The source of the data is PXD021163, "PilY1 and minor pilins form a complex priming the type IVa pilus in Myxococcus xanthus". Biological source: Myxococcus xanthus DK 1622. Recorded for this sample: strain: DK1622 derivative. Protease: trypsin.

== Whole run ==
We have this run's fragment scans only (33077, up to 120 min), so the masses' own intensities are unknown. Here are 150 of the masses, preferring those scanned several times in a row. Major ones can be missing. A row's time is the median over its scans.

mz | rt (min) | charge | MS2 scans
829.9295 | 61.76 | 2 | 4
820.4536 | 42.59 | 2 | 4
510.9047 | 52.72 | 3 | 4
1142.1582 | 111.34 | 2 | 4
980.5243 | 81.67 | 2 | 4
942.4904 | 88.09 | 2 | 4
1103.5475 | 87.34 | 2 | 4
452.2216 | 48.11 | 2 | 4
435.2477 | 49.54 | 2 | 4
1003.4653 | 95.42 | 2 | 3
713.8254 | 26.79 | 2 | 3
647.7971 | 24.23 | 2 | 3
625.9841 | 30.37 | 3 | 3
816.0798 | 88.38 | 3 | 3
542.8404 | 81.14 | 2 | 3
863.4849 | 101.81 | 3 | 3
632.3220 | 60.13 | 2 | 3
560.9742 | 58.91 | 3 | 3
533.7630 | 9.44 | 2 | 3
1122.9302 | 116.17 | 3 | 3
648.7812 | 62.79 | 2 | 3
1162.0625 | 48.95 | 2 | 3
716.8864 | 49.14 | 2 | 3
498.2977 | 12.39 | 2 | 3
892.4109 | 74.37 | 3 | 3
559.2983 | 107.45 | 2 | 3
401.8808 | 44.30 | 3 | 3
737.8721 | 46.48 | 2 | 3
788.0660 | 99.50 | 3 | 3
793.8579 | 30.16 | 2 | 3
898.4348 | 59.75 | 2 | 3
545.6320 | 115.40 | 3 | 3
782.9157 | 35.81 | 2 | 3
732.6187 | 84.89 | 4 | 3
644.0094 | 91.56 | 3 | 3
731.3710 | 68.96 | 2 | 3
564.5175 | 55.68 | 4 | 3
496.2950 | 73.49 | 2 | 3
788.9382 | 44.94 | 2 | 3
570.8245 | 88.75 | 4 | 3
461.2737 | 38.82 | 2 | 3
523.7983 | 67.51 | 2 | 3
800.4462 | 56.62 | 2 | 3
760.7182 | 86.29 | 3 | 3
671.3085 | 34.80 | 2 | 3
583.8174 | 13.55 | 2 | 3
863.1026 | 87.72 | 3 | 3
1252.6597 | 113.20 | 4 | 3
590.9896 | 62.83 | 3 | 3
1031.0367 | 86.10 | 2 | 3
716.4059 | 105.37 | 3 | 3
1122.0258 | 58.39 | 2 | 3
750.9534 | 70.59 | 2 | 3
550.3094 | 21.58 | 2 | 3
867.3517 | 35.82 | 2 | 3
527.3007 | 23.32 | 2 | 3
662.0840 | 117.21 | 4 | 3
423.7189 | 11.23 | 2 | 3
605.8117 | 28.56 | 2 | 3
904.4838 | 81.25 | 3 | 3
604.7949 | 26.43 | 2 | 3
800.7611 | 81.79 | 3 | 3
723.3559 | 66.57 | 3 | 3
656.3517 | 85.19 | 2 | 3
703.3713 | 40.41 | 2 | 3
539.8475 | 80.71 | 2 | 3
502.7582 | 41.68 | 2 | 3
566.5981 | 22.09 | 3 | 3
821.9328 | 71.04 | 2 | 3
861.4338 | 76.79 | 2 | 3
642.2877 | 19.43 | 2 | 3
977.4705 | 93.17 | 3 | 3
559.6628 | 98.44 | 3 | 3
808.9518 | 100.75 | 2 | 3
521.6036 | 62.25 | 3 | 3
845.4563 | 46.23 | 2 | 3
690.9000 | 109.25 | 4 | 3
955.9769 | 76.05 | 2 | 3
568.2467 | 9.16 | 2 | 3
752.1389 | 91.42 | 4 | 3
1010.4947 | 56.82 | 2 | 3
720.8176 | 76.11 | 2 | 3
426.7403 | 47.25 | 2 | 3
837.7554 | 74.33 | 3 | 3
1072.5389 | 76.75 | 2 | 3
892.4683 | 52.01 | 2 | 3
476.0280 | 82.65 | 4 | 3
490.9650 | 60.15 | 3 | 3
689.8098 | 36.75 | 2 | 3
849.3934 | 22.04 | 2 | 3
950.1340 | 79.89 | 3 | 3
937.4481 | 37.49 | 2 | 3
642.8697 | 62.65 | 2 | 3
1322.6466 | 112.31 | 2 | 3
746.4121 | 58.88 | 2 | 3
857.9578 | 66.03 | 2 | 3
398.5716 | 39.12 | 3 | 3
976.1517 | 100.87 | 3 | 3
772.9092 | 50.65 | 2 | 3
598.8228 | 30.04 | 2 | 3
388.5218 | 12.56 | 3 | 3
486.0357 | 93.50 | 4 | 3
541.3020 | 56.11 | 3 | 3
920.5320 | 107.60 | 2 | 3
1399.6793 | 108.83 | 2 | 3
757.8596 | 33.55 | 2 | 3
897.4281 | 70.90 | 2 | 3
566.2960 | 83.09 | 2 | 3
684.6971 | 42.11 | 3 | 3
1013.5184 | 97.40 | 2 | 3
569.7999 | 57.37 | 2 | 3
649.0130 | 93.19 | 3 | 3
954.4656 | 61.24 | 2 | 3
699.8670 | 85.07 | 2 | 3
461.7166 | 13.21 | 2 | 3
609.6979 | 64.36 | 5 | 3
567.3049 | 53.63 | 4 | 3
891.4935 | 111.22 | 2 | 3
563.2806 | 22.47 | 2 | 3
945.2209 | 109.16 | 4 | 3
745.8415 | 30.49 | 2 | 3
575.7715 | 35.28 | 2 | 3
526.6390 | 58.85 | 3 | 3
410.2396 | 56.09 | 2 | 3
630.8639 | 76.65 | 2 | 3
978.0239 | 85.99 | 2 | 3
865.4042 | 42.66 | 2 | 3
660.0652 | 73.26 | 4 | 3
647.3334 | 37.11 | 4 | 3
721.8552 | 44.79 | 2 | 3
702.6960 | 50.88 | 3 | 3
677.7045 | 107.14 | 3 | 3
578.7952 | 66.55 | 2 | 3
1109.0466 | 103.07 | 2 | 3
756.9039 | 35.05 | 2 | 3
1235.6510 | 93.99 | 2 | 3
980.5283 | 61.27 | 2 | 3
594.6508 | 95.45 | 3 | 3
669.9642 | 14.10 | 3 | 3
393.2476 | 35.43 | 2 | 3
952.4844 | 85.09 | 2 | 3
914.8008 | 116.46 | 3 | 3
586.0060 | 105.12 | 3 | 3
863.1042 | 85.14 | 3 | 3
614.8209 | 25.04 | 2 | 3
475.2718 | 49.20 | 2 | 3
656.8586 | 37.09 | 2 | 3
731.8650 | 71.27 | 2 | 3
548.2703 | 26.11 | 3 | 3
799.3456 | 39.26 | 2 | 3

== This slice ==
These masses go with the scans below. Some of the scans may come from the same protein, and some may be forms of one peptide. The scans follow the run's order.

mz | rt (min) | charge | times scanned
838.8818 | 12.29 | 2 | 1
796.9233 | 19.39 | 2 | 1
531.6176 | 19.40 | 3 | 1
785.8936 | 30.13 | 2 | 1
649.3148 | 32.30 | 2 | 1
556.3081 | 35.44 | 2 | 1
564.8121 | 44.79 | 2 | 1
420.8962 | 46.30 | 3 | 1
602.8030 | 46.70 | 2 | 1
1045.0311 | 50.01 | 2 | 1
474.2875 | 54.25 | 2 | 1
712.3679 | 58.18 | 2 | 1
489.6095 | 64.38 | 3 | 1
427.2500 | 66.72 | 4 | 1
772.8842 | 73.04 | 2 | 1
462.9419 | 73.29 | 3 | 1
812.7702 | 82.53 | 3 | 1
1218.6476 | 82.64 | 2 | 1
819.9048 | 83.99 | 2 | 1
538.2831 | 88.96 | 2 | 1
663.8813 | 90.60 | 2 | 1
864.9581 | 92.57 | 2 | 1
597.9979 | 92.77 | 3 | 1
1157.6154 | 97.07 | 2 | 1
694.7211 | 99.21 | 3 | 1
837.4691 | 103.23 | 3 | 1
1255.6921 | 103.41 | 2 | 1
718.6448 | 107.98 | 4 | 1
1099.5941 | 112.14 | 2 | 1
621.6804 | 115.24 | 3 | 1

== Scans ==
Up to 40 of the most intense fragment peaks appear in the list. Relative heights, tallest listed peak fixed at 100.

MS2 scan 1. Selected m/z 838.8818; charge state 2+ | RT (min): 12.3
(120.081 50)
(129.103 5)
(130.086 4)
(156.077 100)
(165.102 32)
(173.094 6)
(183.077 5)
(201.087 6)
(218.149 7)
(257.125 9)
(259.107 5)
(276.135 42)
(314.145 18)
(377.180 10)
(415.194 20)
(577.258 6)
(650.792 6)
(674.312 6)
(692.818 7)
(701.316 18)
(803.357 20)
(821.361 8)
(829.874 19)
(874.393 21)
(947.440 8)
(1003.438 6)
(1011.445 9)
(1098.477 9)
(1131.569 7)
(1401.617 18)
Peptide call: FQTTTSHAESATTGTH, 99%
Identified fragments: 156.077 = y1 | 120.081 = imm. F | 276.135 = b2 | 874.393 = b8 | 803.357 = b7 | 415.194 = y4 | 829.874 = p-H2O^2+ | 701.316 = y14^2+ | 1401.617 = y14 | 314.145 = y3 | 377.180 = b3 | 1011.445 = y10 | 257.125 = y2 | 1098.477 = y11 | 173.094 = internal AT | 650.792 = y13^2+ | 201.087 = internal AE | 1003.438 = b9 | 674.312 = y7 | 259.107 = b2-NH3 | 183.077 = internal AE-H2O

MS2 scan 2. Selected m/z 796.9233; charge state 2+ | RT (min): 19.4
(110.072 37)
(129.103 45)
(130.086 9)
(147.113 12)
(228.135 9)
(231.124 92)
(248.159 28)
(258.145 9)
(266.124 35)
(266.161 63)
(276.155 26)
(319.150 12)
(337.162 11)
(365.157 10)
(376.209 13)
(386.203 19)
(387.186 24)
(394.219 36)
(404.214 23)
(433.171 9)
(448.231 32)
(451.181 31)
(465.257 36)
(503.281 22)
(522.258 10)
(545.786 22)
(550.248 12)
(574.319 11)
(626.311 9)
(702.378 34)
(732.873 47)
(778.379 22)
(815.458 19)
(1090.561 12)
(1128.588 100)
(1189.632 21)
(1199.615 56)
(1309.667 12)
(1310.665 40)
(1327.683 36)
Peptide call: KHQAPTDIGAAVQEK, 99%
Identified fragments: 1128.588 = y11 | 266.161 = b2 | 1199.615 = y12 | 732.873 = y14^2+ | 129.103 = y1-H2O | 1310.665 = y13-NH3 | 110.072 = imm. H | 394.219 = b3 | 1327.683 = y13 | 465.257 = b4 | 266.124 = internal HQ | 702.378 = y7 | 448.231 = b4-NH3 | 276.155 = y2 | 387.186 = y3-NH3 | 404.214 = y3 | 545.786 = b11^2+ | 503.281 = y4 | 778.379 = b7 | 1189.632 = b12 | 386.203 = y3-H2O | 815.458 = y8 | 376.209 = b3-H2O | 1090.561 = b11 | 147.113 = y1 | 1309.667 = y13-H2O | 337.162 = internal HQA | 574.319 = y5 | 258.145 = y2-H2O | 130.086 = y1-NH3 | 228.135 = internal VQ

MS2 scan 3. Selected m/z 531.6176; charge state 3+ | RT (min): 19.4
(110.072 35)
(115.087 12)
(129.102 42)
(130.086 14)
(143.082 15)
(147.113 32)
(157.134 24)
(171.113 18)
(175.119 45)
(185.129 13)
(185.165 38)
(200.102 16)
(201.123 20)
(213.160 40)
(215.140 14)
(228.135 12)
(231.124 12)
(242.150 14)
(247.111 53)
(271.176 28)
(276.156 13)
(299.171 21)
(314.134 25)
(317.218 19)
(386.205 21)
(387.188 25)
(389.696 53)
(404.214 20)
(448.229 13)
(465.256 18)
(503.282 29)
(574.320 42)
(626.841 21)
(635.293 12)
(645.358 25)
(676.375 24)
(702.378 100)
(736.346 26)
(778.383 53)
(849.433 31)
Same neutral mass as scan 2, at another charge and at about the same time. Recurring here: that scan's b4, b7, y1, y2, y3, y4, y5 and y7.
Peptide call: KHQAPTDIGAAVQEK, 99%
Identified fragments: 702.378 = y7 | 389.696 = b7^2+ | 778.383 = b7 | 574.320 = y5 | 129.102 = y1-H2O | 110.072 = imm. H | 147.113 = y1 | 503.282 = y4 | 387.188 = y3-NH3 | 645.358 = y6 | 314.134 = internal PTD | 299.171 = internal AVQ | 386.205 = y3-H2O | 404.214 = y3 | 171.113 = internal IG | 465.256 = b4 | 200.102 = internal QA | 143.082 = internal AA | 242.150 = internal IGA | 130.086 = y1-NH3 | 448.229 = b4-NH3 | 276.156 = y2 | 228.135 = internal VQ | 115.087 = internal AA-CO

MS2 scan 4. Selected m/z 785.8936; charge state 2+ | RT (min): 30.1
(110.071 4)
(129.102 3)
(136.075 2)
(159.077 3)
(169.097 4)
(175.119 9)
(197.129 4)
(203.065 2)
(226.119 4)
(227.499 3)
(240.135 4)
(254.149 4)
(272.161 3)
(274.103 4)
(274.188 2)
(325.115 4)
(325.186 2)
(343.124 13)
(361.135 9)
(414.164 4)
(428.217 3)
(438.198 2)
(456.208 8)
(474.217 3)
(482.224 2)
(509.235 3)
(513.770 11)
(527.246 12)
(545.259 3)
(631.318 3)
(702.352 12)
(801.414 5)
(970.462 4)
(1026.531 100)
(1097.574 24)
Peptide call: SDGTLAPQVAQEQAR, 99%
Identified fragments: 1026.531 = y9 | 1097.574 = y10 | 343.124 = b4-H2O | 702.352 = y6 | 527.246 = b6-H2O | 513.770 = y9^2+ | 175.119 = y1 | 361.135 = b4 | 456.208 = b5-H2O | 801.414 = y7 | 254.149 = internal GTL-H2O | 169.097 = internal AP | 226.119 = internal PQ | 274.103 = internal DGT | 474.217 = b5 | 631.318 = y5 | 272.161 = internal GTL | 545.259 = b6 | 159.077 = internal GT | 325.186 = internal PQV | 203.065 = b2

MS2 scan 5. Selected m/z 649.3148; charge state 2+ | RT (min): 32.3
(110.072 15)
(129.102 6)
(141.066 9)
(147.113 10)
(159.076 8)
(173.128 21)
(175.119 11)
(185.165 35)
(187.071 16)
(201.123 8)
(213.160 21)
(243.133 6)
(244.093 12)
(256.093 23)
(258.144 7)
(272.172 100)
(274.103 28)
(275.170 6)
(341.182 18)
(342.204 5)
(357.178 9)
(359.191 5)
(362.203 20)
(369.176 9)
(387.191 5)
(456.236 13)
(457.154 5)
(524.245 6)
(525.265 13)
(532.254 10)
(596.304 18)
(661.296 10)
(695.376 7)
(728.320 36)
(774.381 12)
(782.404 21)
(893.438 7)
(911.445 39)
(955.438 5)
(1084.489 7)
Peptide call: ASDIHIEPMER, 99%
Identified fragments: 911.445 = y7 | 274.103 = b3 | 256.093 = b3-H2O | 110.072 = imm. H | 774.381 = y6 | 175.119 = y1 | 661.296 = y5 | 532.254 = y4 | 369.176 = b4-H2O | 141.066 = b2-H2O | 159.076 = b2 | 893.438 = y7-H2O | 524.245 = b5 | 359.191 = a4 | 387.191 = b4

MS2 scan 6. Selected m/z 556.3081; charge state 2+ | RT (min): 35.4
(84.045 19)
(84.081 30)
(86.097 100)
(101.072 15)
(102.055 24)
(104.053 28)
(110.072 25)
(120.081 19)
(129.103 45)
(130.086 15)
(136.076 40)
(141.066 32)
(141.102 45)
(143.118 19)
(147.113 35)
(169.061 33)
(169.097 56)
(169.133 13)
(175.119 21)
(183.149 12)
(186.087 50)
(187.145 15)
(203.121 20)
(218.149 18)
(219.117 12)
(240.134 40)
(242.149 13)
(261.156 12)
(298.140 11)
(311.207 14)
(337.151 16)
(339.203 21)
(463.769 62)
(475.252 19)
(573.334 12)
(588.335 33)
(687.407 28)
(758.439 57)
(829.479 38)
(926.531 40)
Peptide call: ANPAAVIQEAK, 99%
Identified fragments: 86.097 = imm. L/I | 463.769 = y9^2+ | 758.439 = y7 | 169.097 = internal PA | 186.087 = b2 | 141.102 = internal PA-CO | 129.103 = y1-H2O | 240.134 = internal PAA | 926.531 = y9 | 829.479 = y8 | 147.113 = y1 | 169.061 = b2-NH3 | 588.335 = y5 | 84.081 = imm. K-NH3 | 687.407 = y6 | 102.055 = imm. E | 339.203 = internal PAAV | 84.045 = imm. E-H2O | 475.252 = y4 | 218.149 = y2 | 337.151 = b4-NH3 | 101.072 = imm. Q | 130.086 = y1-NH3 | 242.149 = internal IQ

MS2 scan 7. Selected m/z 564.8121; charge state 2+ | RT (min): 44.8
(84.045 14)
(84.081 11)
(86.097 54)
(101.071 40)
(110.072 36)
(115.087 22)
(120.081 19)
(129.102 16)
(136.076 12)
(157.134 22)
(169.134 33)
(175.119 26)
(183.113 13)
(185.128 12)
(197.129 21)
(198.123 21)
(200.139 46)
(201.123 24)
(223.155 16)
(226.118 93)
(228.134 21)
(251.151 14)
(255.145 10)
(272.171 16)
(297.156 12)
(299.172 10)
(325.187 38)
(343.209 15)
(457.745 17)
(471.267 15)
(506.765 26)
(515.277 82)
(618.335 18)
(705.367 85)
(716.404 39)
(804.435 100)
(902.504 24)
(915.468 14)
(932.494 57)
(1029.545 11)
Peptide call: VPQVSFQAPR, 99%
Identified fragments: 804.435 = y7 | 226.118 = internal PQ | 705.367 = y6 | 515.277 = y9^2+ | 932.494 = y8 | 200.139 = internal QV-CO | 101.071 = imm. Q | 325.187 = b3 | 169.134 = a2 | 506.765 = y9-NH3^2+ | 175.119 = y1 | 198.123 = internal PQ-CO | 228.134 = internal QV | 197.129 = b2 | 120.081 = imm. F | 618.335 = y5 | 457.745 = y8-H2O^2+ | 272.171 = y2 | 471.267 = y4 | 343.209 = y3 | 84.045 = imm. Q-NH3 | 915.468 = y8-NH3 | 297.156 = internal QAP | 1029.545 = y9 | 255.145 = y2-NH3

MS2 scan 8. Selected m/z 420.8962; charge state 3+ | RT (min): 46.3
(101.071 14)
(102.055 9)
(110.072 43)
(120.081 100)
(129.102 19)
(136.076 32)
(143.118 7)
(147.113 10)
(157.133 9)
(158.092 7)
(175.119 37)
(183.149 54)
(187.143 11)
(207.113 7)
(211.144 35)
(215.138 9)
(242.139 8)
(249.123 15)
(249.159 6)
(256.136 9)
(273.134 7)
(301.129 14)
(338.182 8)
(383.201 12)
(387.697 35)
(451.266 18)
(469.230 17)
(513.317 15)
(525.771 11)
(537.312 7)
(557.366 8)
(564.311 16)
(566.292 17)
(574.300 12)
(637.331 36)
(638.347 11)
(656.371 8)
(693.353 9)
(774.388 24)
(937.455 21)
Peptide call: IPLYHADLYR, 99%
Identified fragments: 183.149 = a2 | 110.072 = imm. H | 175.119 = y1 | 637.331 = y5 | 387.697 = y6^2+ | 211.144 = b2 | 136.076 = imm. Y | 774.388 = y6 | 937.455 = y7 | 451.266 = y3 | 566.292 = y4 | 469.230 = y7^2+ | 301.129 = internal YH | 574.300 = y9^2+ | 383.201 = y9^3+ | 525.771 = y8^2+ | 338.182 = y2 | 158.092 = y1-NH3 | 273.134 = internal YH-CO

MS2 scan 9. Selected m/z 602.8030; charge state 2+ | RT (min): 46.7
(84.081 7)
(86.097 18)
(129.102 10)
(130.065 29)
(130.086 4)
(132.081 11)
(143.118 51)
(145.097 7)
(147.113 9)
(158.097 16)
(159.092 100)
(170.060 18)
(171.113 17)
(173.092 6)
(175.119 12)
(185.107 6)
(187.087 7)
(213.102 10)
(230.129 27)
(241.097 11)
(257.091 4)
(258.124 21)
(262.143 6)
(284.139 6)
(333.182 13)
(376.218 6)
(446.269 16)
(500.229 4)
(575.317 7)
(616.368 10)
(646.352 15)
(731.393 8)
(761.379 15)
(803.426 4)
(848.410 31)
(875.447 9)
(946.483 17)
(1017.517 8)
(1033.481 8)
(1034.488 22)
Peptide call: AVWSDAELASR, 99%
Identified fragments: 159.092 = imm. W | 143.118 = a2 | 848.410 = y8 | 1034.488 = y9 | 86.097 = imm. L/I | 171.113 = b2 | 446.269 = y4 | 761.379 = y7 | 646.352 = y6 | 175.119 = y1 | 575.317 = y5

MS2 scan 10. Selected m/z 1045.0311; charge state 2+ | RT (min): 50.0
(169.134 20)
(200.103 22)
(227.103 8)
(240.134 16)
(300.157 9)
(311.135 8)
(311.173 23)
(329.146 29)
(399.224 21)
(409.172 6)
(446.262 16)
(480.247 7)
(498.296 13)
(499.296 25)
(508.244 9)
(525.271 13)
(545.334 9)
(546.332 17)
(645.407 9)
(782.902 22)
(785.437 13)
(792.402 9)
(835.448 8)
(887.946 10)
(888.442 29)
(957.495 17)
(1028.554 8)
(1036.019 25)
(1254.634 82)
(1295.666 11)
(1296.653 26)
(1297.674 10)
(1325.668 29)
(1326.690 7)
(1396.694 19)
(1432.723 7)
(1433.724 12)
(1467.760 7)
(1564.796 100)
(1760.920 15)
Peptide call: QAEPVPAAAPEAPVSEEVAAR, 90%
Identified fragments: 1564.796 = y16 | 1254.634 = y12 | 1325.668 = y13 | 329.146 = b3 | 1036.019 = p-H2O^2+ | 311.173 = internal PAAA | 782.902 = y16^2+ | 200.103 = b2 | 1396.694 = y14 | 957.495 = y9 | 240.134 = internal PAA | 1760.920 = y18 | 525.271 = b5 | 300.157 = internal EVA | 508.244 = b5-NH3 | 311.135 = b3-H2O | 227.103 = internal EP | 1467.760 = y15 | 409.172 = b4-NH3

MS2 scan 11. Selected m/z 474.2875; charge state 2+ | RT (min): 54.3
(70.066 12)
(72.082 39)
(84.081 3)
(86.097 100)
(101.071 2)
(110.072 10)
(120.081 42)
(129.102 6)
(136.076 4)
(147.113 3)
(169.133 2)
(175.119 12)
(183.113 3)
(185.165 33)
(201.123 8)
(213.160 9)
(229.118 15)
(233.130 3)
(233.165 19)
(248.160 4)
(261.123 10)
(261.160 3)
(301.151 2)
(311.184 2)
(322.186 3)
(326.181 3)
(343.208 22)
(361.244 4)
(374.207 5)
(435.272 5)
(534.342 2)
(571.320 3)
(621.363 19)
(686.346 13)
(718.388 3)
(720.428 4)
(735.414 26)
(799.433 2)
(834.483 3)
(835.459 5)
Peptide call: LVNSVLFR, 99%
Identified fragments: 86.097 = imm. L/I | 120.081 = imm. F | 72.082 = imm. V | 185.165 = a2 | 735.414 = y6 | 621.363 = y5 | 233.165 = internal LF-CO | 175.119 = y1 | 213.160 = b2 | 435.272 = y3 | 718.388 = y6-NH3 | 261.160 = internal LF | 834.483 = y7 | 322.186 = y2 | 301.151 = internal VNS | 311.184 = y5^2+ | 534.342 = y4

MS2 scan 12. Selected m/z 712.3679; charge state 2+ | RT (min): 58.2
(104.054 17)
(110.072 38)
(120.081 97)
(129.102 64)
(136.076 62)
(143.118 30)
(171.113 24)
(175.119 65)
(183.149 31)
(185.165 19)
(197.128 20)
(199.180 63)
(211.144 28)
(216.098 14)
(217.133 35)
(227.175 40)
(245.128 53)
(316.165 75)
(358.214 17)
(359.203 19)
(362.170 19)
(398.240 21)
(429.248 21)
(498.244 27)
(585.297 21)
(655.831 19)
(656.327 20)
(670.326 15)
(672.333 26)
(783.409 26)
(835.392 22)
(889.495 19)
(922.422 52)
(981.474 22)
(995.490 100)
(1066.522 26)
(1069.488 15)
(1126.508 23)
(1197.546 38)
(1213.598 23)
Peptide call: LLAGFSYSPEPSR, 99%
Identified fragments: 120.081 = imm. F | 175.119 = y1 | 199.180 = a2 | 136.076 = imm. Y | 245.128 = y2-NH3 | 922.422 = y8 | 227.175 = b2 | 1197.546 = y11 | 672.333 = y6 | 1126.508 = y10 | 835.392 = y7 | 585.297 = y5 | 656.327 = y12^2+ isotope | 359.203 = y3 | 655.831 = y12^2+ | 1069.488 = y9

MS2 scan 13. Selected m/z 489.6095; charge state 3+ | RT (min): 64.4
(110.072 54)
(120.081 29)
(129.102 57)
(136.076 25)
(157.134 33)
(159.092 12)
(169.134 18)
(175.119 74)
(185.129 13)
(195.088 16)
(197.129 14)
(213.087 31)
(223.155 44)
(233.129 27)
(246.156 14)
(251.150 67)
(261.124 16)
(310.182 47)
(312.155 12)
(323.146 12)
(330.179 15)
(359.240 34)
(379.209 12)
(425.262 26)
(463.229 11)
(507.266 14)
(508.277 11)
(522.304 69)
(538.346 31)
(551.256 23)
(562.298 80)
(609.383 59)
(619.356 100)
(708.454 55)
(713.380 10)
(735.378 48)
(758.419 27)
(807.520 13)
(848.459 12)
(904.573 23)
Peptide call: ALGHQLDLPYLAR, 99%
Identified fragments: 619.356 = y5 | 175.119 = y1 | 522.304 = y4 | 110.072 = imm. H | 735.378 = b7 | 310.182 = y5^2+ | 359.240 = y3 | 157.134 = a2 | 233.129 = internal PY-CO | 136.076 = imm. Y | 195.088 = internal GH | 261.124 = internal PY | 507.266 = b5 | 246.156 = y2 | 185.129 = b2 | 848.459 = b8 | 323.146 = internal GHQ | 379.209 = b4
Likely also present: HLPDVPVVAIIHR, charge 3, m/z 489.29; its peaks: 251.150 = b2 | 425.262 = y3 | 463.229 = b4 | 538.346 = y4 | 562.298 = b5 | 609.383 = y5 | 708.454 = y6 | 758.419 = b7 | 807.520 = y7 | 904.573 = y8

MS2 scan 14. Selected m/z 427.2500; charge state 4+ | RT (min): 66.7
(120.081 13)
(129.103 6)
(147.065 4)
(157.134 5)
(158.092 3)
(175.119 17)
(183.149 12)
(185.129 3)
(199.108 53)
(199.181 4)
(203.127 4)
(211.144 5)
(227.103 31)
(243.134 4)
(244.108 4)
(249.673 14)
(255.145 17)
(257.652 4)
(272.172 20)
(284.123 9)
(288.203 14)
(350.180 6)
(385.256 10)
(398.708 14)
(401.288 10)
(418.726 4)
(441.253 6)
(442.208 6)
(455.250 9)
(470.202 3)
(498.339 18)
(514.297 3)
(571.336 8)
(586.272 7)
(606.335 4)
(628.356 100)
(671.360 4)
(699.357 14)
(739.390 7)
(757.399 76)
Peptide call: YREHLPLIGEPLLR, 99%
Identified fragments: 498.339 = y4 | 175.119 = y1 | 249.673 = y4^2+ | 398.708 = b6^2+ | 288.203 = y2 | 699.357 = b5 | 401.288 = y3 | 284.123 = internal GEP | 455.250 = b7^2+ | 586.272 = b4 | 350.180 = b5^2+ | 671.360 = a5 | 158.092 = y1-NH3

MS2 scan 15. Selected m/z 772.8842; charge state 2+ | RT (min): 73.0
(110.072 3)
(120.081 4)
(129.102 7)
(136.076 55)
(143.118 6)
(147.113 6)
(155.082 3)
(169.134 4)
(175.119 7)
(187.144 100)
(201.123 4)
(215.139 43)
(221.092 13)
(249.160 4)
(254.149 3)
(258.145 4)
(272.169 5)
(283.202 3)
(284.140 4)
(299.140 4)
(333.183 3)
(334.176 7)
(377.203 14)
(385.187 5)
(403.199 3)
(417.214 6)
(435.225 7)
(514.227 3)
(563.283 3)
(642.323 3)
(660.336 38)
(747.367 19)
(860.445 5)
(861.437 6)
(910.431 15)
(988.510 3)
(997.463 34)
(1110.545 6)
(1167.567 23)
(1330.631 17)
Peptide call: TLYGLSYSPWTEK, 99%
Identified fragments: 187.144 = a2 | 136.076 = imm. Y | 215.139 = b2 | 660.336 = y5 | 997.463 = y8 | 1167.567 = y10 | 747.367 = y6 | 1330.631 = y11 | 910.431 = y7 | 377.203 = y3 | 221.092 = internal YG | 334.176 = internal LYG | 129.102 = y1-H2O | 435.225 = b4 | 1110.545 = y9 | 147.113 = y1 | 417.214 = b4-H2O | 385.187 = internal PWT | 258.145 = y2-H2O | 201.123 = internal LS | 284.140 = internal PW | 514.227 = internal PWTE | 563.283 = y4 | 642.323 = y5-H2O

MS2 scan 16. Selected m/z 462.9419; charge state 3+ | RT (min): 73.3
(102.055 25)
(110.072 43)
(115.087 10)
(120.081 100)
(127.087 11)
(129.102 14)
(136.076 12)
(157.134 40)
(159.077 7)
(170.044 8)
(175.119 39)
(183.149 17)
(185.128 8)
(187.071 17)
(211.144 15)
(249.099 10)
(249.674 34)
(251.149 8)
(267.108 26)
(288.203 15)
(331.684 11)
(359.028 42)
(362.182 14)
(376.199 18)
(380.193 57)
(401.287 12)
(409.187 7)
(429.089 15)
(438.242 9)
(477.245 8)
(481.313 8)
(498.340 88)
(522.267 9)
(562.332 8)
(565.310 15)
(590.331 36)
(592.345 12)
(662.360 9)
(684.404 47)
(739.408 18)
Against scan 14, this peptide measures about 319.17 Da lighter. Recurring here: scan 14's y1, y2, y3, y4 and y4^2+. Moved by the same mass: scan 14's b4 to 267.108 (b2 here), b5 to 380.193 (b3 here).
Peptide call: EHLPLIGEPLLR, 99%
Identified fragments: 498.340 = y4 | 380.193 = b3 | 684.404 = y6 | 110.072 = imm. H | 175.119 = y1 | 590.331 = b5 | 249.674 = y4^2+ | 267.108 = b2 | 102.055 = a1 | 187.071 = internal GE | 183.149 = internal LP-CO | 288.203 = y2 | 211.144 = internal LP | 362.182 = b3-H2O | 401.287 = y3 | 249.099 = b2-H2O | 481.313 = y4-NH3 | 477.245 = b4 | 251.149 = internal HL | 562.332 = a5 | 159.077 = internal GE-CO

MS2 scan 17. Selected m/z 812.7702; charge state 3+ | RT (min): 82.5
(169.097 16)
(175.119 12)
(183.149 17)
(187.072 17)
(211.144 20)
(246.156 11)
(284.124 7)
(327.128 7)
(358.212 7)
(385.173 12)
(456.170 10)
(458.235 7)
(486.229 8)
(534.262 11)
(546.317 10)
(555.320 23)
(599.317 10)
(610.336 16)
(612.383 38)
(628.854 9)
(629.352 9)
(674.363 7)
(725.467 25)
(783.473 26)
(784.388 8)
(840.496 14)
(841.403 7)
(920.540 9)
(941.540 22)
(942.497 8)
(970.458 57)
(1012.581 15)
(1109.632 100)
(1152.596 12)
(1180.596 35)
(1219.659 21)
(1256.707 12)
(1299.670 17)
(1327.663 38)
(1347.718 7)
Peptide call: RAEELGQGEPLFPATDLPVIQR, 99%
Identified fragments: 1109.632 = y10 | 970.458 = b9 | 1327.663 = b12 | 612.383 = y5 | 1180.596 = b11 | 725.467 = y6 | 555.320 = y10^2+ | 941.540 = y8 | 211.144 = internal PL | 183.149 = internal PL-CO | 187.072 = internal GE | 1299.670 = a12 | 169.097 = internal PA | 1012.581 = y9 | 840.496 = y7 | 1152.596 = a11 | 1256.707 = y11 | 385.173 = internal PATD | 175.119 = y1 | 534.262 = b10^2+ | 546.317 = y10-H2O^2+ | 599.317 = b5 | 629.352 = y11^2+ isotope | 628.854 = y11^2+ | 784.388 = b7 | 486.229 = b4 | 458.235 = a4 | 358.212 = internal PLF | 284.124 = internal GEP

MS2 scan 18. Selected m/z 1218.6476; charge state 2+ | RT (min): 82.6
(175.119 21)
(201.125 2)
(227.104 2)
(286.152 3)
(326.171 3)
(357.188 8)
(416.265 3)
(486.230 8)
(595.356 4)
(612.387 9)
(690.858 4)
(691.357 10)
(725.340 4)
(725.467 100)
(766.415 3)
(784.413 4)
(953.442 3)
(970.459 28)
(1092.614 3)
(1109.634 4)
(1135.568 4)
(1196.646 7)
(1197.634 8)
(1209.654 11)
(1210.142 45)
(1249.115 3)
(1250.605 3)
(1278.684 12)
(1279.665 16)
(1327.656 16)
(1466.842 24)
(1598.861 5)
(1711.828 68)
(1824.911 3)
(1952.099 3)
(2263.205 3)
The same neutral mass as scan 17, in a different charge state and at about the same time. Recurring here: that scan's b4, b9, b12, y1, y5, y6 and y10.
Peptide call: RAEELGQGEPLFPATDLPVIQR, 90%
Identified fragments: 725.467 = y6 | 1711.828 = b16 | 1210.142 = p-NH3^2+ | 970.459 = b9 | 1466.842 = y13 | 175.119 = y1 | 1327.656 = b12 | 1209.654 = p-H2O^2+ | 612.387 = y5 | 357.188 = b3 | 486.230 = b4 | 595.356 = y5-NH3 | 1109.634 = y10 | 953.442 = b9-NH3 | 416.265 = y3 | 1092.614 = y10-NH3 | 1824.911 = b17 | 326.171 = internal DLP | 286.152 = y2-NH3 | 227.104 = internal EP

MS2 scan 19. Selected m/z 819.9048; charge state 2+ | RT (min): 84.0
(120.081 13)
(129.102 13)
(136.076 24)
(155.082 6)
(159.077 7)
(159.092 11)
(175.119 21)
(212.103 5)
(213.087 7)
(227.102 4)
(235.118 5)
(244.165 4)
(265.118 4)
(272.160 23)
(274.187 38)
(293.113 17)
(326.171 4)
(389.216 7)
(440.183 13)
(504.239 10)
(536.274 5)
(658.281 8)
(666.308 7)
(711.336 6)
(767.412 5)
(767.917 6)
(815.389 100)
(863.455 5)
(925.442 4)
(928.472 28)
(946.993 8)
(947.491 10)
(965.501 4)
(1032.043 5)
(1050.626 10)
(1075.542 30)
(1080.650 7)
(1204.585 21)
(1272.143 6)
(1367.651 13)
Peptide call: TGIYEFLPVDDDVR, 99%
Identified fragments: 815.389 = y7 | 274.187 = y2 | 1075.542 = y9 | 928.472 = y8 | 136.076 = imm. Y | 272.160 = b3 | 1204.585 = y10 | 175.119 = y1 | 293.113 = internal YE | 1367.651 = y11 | 440.183 = internal YEF | 120.081 = imm. F | 504.239 = y4 | 159.077 = b2 | 389.216 = y3 | 711.336 = b6 | 244.165 = a3 | 265.118 = internal YE-CO

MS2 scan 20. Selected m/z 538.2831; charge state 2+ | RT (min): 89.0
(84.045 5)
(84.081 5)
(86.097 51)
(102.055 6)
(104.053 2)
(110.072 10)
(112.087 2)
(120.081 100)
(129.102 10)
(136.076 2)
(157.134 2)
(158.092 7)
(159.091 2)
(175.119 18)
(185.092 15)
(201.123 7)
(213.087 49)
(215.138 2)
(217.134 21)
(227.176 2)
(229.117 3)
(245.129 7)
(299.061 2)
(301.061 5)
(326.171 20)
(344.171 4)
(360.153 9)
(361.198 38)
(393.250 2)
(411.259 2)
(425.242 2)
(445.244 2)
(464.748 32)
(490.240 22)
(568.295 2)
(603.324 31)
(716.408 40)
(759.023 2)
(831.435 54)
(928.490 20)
Peptide call: FPDLLEWR, 99%
Identified fragments: 120.081 = imm. F | 831.435 = y6 | 86.097 = imm. L/I | 213.087 = internal PD | 716.408 = y5 | 361.198 = y2 | 464.748 = y7^2+ | 603.324 = y4 | 490.240 = y3 | 217.134 = a2 | 326.171 = internal PDL | 928.490 = y7 | 175.119 = y1 | 185.092 = internal PD-CO | 360.153 = b3 | 245.129 = b2 | 201.123 = internal DL-CO | 158.092 = y1-NH3 | 102.055 = imm. E | 84.045 = imm. E-H2O | 344.171 = y2-NH3 | 229.117 = internal DL | 159.091 = imm. W | 112.087 = imm. R-NH3 | 568.295 = internal PDLLE | 227.176 = internal LL

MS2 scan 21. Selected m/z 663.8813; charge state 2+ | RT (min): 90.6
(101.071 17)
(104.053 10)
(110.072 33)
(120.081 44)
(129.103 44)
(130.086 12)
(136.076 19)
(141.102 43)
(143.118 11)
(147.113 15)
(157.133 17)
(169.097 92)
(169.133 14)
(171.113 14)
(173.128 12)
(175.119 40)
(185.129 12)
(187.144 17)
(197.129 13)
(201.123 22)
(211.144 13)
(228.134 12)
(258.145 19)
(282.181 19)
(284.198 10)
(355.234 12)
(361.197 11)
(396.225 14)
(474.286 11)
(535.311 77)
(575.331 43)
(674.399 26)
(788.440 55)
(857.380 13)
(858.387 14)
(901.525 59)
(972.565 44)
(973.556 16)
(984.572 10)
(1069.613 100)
Peptide call: SGLPALNVTLWR, 99%
Identified fragments: 1069.613 = y9 | 169.097 = internal PA | 535.311 = y9^2+ | 901.525 = y7 | 788.440 = y6 | 972.565 = y8 | 141.102 = internal PA-CO | 575.331 = y4 | 175.119 = y1 | 674.399 = y5 | 201.123 = internal VT | 258.145 = b3 | 282.181 = internal LPA | 157.133 = internal AL-CO | 171.113 = internal GL | 396.225 = internal PALN | 211.144 = internal LP | 173.128 = internal VT-CO | 228.134 = internal LN | 185.129 = internal AL | 143.118 = internal GL-CO | 474.286 = y3 | 361.197 = y2

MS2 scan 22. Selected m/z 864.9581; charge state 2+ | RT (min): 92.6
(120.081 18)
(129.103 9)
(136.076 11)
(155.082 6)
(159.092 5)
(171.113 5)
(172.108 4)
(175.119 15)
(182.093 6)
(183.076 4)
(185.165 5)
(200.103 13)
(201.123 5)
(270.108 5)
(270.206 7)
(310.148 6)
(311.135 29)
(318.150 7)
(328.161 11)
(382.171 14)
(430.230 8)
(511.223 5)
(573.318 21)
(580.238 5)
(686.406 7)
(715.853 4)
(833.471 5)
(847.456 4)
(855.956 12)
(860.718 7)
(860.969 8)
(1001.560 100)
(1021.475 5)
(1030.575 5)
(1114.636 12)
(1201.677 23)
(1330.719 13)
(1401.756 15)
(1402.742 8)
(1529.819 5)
Peptide call: QAQAESLPAFLPMGLR, 99%
Identified fragments: 1001.560 = y9 | 311.135 = b3-NH3 | 1201.677 = y11 | 573.318 = y5 | 120.081 = imm. F | 175.119 = y1 | 1401.756 = y13 | 382.171 = b4-NH3 | 1330.719 = y12 | 200.103 = b2 | 855.956 = p-H2O^2+ | 1114.636 = y10 | 328.161 = b3 | 686.406 = y6 | 310.148 = b3-H2O | 182.093 = b2-H2O | 833.471 = y7 | 171.113 = internal GL | 201.123 = internal SL | 1529.819 = y14 | 172.108 = a2 | 183.076 = b2-NH3

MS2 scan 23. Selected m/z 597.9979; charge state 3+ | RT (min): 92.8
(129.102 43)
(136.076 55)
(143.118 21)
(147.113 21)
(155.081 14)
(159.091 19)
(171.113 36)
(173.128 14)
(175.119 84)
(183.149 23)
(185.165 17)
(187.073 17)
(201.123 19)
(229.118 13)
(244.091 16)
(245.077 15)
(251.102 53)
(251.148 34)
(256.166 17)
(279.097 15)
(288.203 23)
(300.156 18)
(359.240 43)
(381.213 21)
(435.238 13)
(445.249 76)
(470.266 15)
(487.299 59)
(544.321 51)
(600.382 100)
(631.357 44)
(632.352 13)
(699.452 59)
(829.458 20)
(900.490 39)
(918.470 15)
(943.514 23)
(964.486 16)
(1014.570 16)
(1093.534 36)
Peptide call: IHPSPVFADEVLQALR, 99%
Identified fragments: 600.382 = y5 | 175.119 = y1 | 487.299 = y4 | 699.452 = y6 | 631.357 = b6 | 359.240 = y3 | 1093.534 = b10 | 251.148 = b2 | 288.203 = y2 | 943.514 = y8 | 381.213 = internal PSPV | 201.123 = internal EV-CO | 187.073 = internal AD | 1014.570 = y9 | 964.486 = b9 | 245.077 = internal DE | 470.266 = y4-NH3 | 435.238 = b4 | 229.118 = internal EV
Likely also present: DYSSLDIVAGDLVGNVR, charge 3, m/z 598.31; its peaks: 279.097 = b2 | 445.249 = y4 | 544.321 = y5 | 829.458 = y8 | 900.490 = y9

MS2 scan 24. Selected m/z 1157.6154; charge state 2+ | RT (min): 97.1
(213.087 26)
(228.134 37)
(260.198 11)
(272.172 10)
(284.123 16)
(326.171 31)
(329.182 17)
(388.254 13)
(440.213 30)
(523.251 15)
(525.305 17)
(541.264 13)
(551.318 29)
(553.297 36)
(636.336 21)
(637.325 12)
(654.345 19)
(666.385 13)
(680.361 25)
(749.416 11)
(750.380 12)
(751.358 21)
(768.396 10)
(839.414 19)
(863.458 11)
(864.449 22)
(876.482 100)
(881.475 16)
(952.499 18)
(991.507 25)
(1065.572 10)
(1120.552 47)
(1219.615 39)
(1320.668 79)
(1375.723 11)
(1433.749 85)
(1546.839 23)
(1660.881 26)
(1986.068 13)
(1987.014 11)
Peptide call: INTPDLNILTVEDPVEYQLK, 99%
Identified fragments: 876.482 = y7 | 1433.749 = y12 | 1320.668 = y11 | 1120.552 = y9 | 1219.615 = y10 | 228.134 = b2 | 553.297 = internal PDLNI | 326.171 = internal PDL | 440.213 = internal PDLN | 551.318 = y4 | 213.087 = internal PD | 1660.881 = y14 | 680.361 = y5 | 991.507 = y8 | 1546.839 = y13 | 864.449 = b8-NH3 | 636.336 = b6-H2O | 751.358 = b7-NH3 | 654.345 = b6 | 329.182 = b3 | 881.475 = b8 | 523.251 = b5-H2O | 666.385 = internal PDLNIL | 388.254 = y3 | 541.264 = b5 | 1986.068 = y17 | 750.380 = b7-H2O | 637.325 = b6-NH3 | 863.458 = b8-H2O | 260.198 = y2 | 768.396 = b7

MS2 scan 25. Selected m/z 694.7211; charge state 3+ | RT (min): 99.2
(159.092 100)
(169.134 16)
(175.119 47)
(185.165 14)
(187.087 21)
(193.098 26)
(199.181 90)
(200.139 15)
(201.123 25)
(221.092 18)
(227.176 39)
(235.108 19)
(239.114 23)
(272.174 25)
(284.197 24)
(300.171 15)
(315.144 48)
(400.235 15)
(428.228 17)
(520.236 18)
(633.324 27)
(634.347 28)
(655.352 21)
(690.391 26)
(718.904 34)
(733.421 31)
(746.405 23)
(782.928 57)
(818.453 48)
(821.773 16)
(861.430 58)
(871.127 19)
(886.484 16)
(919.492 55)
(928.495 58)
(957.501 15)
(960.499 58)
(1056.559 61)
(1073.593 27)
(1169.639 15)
Peptide call: LLGYAGAGPLLHWVSISATR, 99%
Identified fragments: 159.092 = imm. W | 199.181 = a2 | 1056.559 = y9 | 928.495 = y18^2+ | 782.928 = y15^2+ | 919.492 = y8 | 818.453 = y16^2+ | 175.119 = y1 | 227.176 = b2 | 718.904 = y13^2+ | 733.421 = y7 | 634.347 = y6 | 690.391 = y12^2+ | 193.098 = internal GY-CO | 201.123 = internal SI | 284.197 = b3 | 235.108 = internal YA | 221.092 = internal GY | 1169.639 = y10

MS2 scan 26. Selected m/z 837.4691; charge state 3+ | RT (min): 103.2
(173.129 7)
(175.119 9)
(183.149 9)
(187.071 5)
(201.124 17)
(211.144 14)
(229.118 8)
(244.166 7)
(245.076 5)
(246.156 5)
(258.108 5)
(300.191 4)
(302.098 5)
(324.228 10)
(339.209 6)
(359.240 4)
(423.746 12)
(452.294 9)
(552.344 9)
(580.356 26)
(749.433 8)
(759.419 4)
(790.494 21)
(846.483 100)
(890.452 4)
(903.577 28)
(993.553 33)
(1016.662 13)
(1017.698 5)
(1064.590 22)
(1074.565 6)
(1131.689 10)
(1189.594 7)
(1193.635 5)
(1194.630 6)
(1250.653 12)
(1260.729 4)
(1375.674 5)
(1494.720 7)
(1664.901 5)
Peptide call: GVRPAVPLLIDEGEAFPGSFVIAR, 90%
Identified fragments: 846.483 = y8 | 993.553 = y9 | 903.577 = b9 | 580.356 = b6 | 1064.590 = y10 | 790.494 = b8 | 201.124 = internal ID-CO | 211.144 = internal PL | 1016.662 = b10 | 1250.653 = y12 | 423.746 = y8^2+ | 1131.689 = b11 | 324.228 = internal PLL | 175.119 = y1 | 183.149 = internal PL-CO | 452.294 = b9^2+ | 229.118 = internal ID | 749.433 = y7 | 1494.720 = y14 | 339.209 = b7^2+ | 1194.630 = y11 isotope | 245.076 = internal DE | 1664.901 = b16 | 258.108 = internal GEA | 187.071 = internal EG | 302.098 = internal DEG | 1193.635 = y11 | 246.156 = y2 | 759.419 = b15^2+ | 1260.729 = b12 | 359.240 = y3

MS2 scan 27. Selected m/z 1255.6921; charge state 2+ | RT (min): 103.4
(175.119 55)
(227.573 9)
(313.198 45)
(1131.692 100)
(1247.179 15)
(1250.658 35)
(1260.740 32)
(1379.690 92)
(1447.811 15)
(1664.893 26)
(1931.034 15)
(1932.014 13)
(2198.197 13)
Same neutral mass as scan 26, at another charge and at about the same time. Shared peaks include scan 26's b11, b12, b16, y1 and y12.
Peptide call: GVRPAVPLLIDEGEAFPGSFVIAR, 90%
Identified fragments: 1131.692 = b11 | 1379.690 = y13 | 175.119 = y1 | 313.198 = b3 | 1250.658 = y12 | 1260.740 = b12 | 1664.893 = b16 | 1931.034 = y18 | 1247.179 = p-NH3^2+ | 2198.197 = y21

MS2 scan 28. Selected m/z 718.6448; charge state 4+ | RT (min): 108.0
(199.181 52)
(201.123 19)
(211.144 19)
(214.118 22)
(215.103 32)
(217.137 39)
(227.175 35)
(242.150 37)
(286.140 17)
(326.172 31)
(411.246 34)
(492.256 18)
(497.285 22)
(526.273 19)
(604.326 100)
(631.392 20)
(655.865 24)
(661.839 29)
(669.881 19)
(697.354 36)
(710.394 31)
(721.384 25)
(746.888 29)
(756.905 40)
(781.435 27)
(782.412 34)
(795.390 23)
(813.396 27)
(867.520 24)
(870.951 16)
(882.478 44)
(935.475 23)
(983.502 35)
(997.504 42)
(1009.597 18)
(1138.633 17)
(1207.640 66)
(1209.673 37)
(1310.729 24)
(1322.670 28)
Peptide call: ILPLSLEGDTVAVAVADPLDTAALDHVR, 99%
Identified fragments: 604.326 = y11^2+ | 1207.640 = y11 | 199.181 = a2 | 882.478 = y8 | 997.504 = y9 | 242.150 = internal AVA | 1209.673 = b12 | 697.354 = y13^2+ | 227.175 = b2 | 782.412 = y15^2+ | 411.246 = y3 | 326.172 = internal DPL | 710.394 = y6 | 746.888 = y14^2+ | 661.839 = y12^2+ | 1322.670 = y12 | 781.435 = y7 | 211.144 = internal LP | 201.123 = internal LS | 526.273 = y4 | 286.140 = internal VAD | 1138.633 = b11

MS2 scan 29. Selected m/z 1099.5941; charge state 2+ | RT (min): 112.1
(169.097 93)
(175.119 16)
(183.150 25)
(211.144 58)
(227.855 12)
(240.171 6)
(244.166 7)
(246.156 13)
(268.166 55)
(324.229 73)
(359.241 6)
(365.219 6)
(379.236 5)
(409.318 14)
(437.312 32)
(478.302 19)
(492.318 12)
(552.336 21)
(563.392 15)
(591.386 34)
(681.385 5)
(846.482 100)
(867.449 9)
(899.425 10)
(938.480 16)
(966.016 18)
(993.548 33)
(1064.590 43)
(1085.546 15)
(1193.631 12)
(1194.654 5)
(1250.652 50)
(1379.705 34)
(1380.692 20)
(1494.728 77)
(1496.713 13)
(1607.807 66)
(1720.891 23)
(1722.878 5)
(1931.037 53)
Against scan 27, the neutral mass is about 312.20 Da lighter. Recurring here: scan 27's y1, y12, y13 and y18.
Peptide call: PAVPLLIDEGEAFPGSFVIAR, 99%
Identified fragments: 846.482 = y8 | 169.097 = b2 | 1494.728 = y14 | 324.229 = internal PLL | 1607.807 = y15 | 211.144 = internal PL | 268.166 = b3 | 1931.037 = y18 | 1250.652 = y12 | 1064.590 = y10 | 591.386 = b6 | 1379.705 = y13 | 993.548 = y9 | 437.312 = internal PLLI | 183.150 = internal PL-CO | 1720.891 = y16 | 552.336 = internal PLLID | 478.302 = b5 | 966.016 = y18^2+ | 175.119 = y1 | 563.392 = a6 | 246.156 = y2 | 1193.631 = y11 | 359.241 = y3 | 365.219 = b4 | 240.171 = a3 | 1722.878 = b17-H2O | 681.385 = internal PLLIDE

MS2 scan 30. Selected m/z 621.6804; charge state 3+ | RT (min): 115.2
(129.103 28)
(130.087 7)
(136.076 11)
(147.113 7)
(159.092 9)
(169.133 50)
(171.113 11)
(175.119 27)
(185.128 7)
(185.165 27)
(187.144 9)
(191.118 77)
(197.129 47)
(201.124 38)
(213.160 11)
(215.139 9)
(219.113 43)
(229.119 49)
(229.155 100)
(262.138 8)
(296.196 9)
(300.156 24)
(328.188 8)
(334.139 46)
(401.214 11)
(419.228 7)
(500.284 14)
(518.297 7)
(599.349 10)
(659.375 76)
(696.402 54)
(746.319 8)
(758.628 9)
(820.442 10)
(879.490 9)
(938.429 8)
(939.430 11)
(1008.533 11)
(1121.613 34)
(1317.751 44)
Peptide call: FADIVPVLETFLKQDK, 99%
Identified fragments: 191.118 = a2 | 659.375 = y11^2+ | 334.139 = b3 | 1317.751 = y11 | 219.113 = b2 | 1121.613 = y9 | 129.103 = y1-H2O | 300.156 = internal ADI | 500.284 = y4-H2O | 1008.533 = y8 | 879.490 = y7 | 296.196 = internal VPV | 328.188 = internal DIV | 262.138 = y2 | 518.297 = y4 | 130.087 = y1-NH3 | 147.113 = y1

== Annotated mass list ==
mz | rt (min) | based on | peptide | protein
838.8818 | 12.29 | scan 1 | FQTTTSHAESATTGTH | NADH:ubiquinone reductase (non-electrogenic) (Q1DCC4)
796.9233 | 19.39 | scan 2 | KHQAPTDIGAAVQEK | GST N-terminal domain-containing protein (Q1CXG6)
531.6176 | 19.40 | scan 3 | KHQAPTDIGAAVQEK | GST N-terminal domain-containing protein (Q1CXG6)
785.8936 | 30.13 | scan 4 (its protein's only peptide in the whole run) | SDGTLAPQVAQEQAR | Methylated-DNA-[protein]-cysteine S-methyltransferase family protein (Q1D1W5) (rests on one peptide)
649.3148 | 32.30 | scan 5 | ASDIHIEPMER | gspE
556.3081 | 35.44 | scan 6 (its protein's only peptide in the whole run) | ANPAAVIQEAK | Co-chaperone DjlA N-terminal domain-containing protein (Q1DD45) (rests on one peptide)
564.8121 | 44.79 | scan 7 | VPQVSFQAPR | Late embryogenesis abundant-like protein (Q1CXC7)
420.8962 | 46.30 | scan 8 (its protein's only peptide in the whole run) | IPLYHADLYR | tRNA threonylcarbamoyladenosine biosynthesis protein TsaE (Q1D4A2) (rests on one peptide)
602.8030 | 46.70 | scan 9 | AVWSDAELASR | GST N-terminal domain-containing protein (Q1CXG6)
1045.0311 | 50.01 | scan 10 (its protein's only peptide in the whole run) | QAEPVPAAAPEAPVSEEVAAR | Transporter (Q1DEX2) (rests on one peptide)
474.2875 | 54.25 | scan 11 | LVNSVLFR | gspE
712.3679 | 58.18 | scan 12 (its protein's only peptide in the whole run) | LLAGFSYSPEPSR | OmpA domain protein (Q1D0T6) (rests on one peptide)
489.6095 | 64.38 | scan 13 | ALGHQLDLPYLAR | gspE
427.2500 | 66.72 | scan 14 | YREHLPLIGEPLLR | GST N-terminal domain-containing protein (Q1CXG6)
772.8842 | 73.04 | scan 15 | TLYGLSYSPWTEK | GST N-terminal domain-containing protein (Q1CXG6)
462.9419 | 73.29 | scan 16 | EHLPLIGEPLLR | GST N-terminal domain-containing protein (Q1CXG6)
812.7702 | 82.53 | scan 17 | RAEELGQGEPLFPATDLPVIQR | GST N-terminal domain-containing protein (Q1CXG6)
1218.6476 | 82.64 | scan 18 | RAEELGQGEPLFPATDLPVIQR | GST N-terminal domain-containing protein (Q1CXG6)
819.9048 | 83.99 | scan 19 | TGIYEFLPVDDDVR | gspE
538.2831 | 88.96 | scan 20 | FPDLLEWR | GST N-terminal domain-containing protein (Q1CXG6)
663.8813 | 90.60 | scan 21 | SGLPALNVTLWR | Peptidase, M36 (Fungalysin) family (Q1D6G9)
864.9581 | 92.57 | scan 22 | QAQAESLPAFLPMGLR | GST N-terminal domain-containing protein (Q1CXG6)
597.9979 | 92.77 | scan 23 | IHPSPVFADEVLQALR | DNA-binding regulatory protein (Q1CZM8)
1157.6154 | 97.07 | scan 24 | INTPDLNILTVEDPVEYQLK | gspE
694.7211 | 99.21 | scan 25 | LLGYAGAGPLLHWVSISATR | DNA-binding regulatory protein (Q1CZM8)
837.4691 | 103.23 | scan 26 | GVRPAVPLLIDEGEAFPGSFVIAR | GST N-terminal domain-containing protein (Q1CXG6)
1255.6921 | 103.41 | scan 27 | GVRPAVPLLIDEGEAFPGSFVIAR | GST N-terminal domain-containing protein (Q1CXG6)
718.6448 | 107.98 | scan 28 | ILPLSLEGDTVAVAVADPLDTAALDHVR | gspE
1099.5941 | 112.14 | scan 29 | PAVPLLIDEGEAFPGSFVIAR | GST N-terminal domain-containing protein (Q1CXG6)
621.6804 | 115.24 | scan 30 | FADIVPVLETFLKQDK | Late embryogenesis abundant-like protein (Q1CXC7)

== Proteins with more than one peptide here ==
- Scans 2, 3, 9, 14, 15, 16, 17, 18, 20, 22, 26, 27 and 29: 10 peptides of GST N-terminal domain-containing protein (MXAN_6790, Q1CXG6). These scans cover residues 15-27, 41-54, 60-105, 130-145, 162-176 and 228-246 of its 256 residues.
- Scans 5, 11, 13, 19, 24 and 28: 6 peptides of protein-secreting ATPase (gspE, Q1D9E1). These scans cover residues 88-100, 124-151, 220-227, 233-243, 375-394 and 542-555 of its 605 residues.
- Scans 7 and 30: 2 peptides of Late embryogenesis abundant-like protein (MXAN_6829, Q1CXC7). These scans cover residues 88-103 and 136-145 of its 256 residues.
- Scans 23 and 25: 2 peptides of DNA-binding regulatory protein (MXAN_6010, Q1CZM8). These scans cover residues 119-134 and 148-167 of its 305 residues.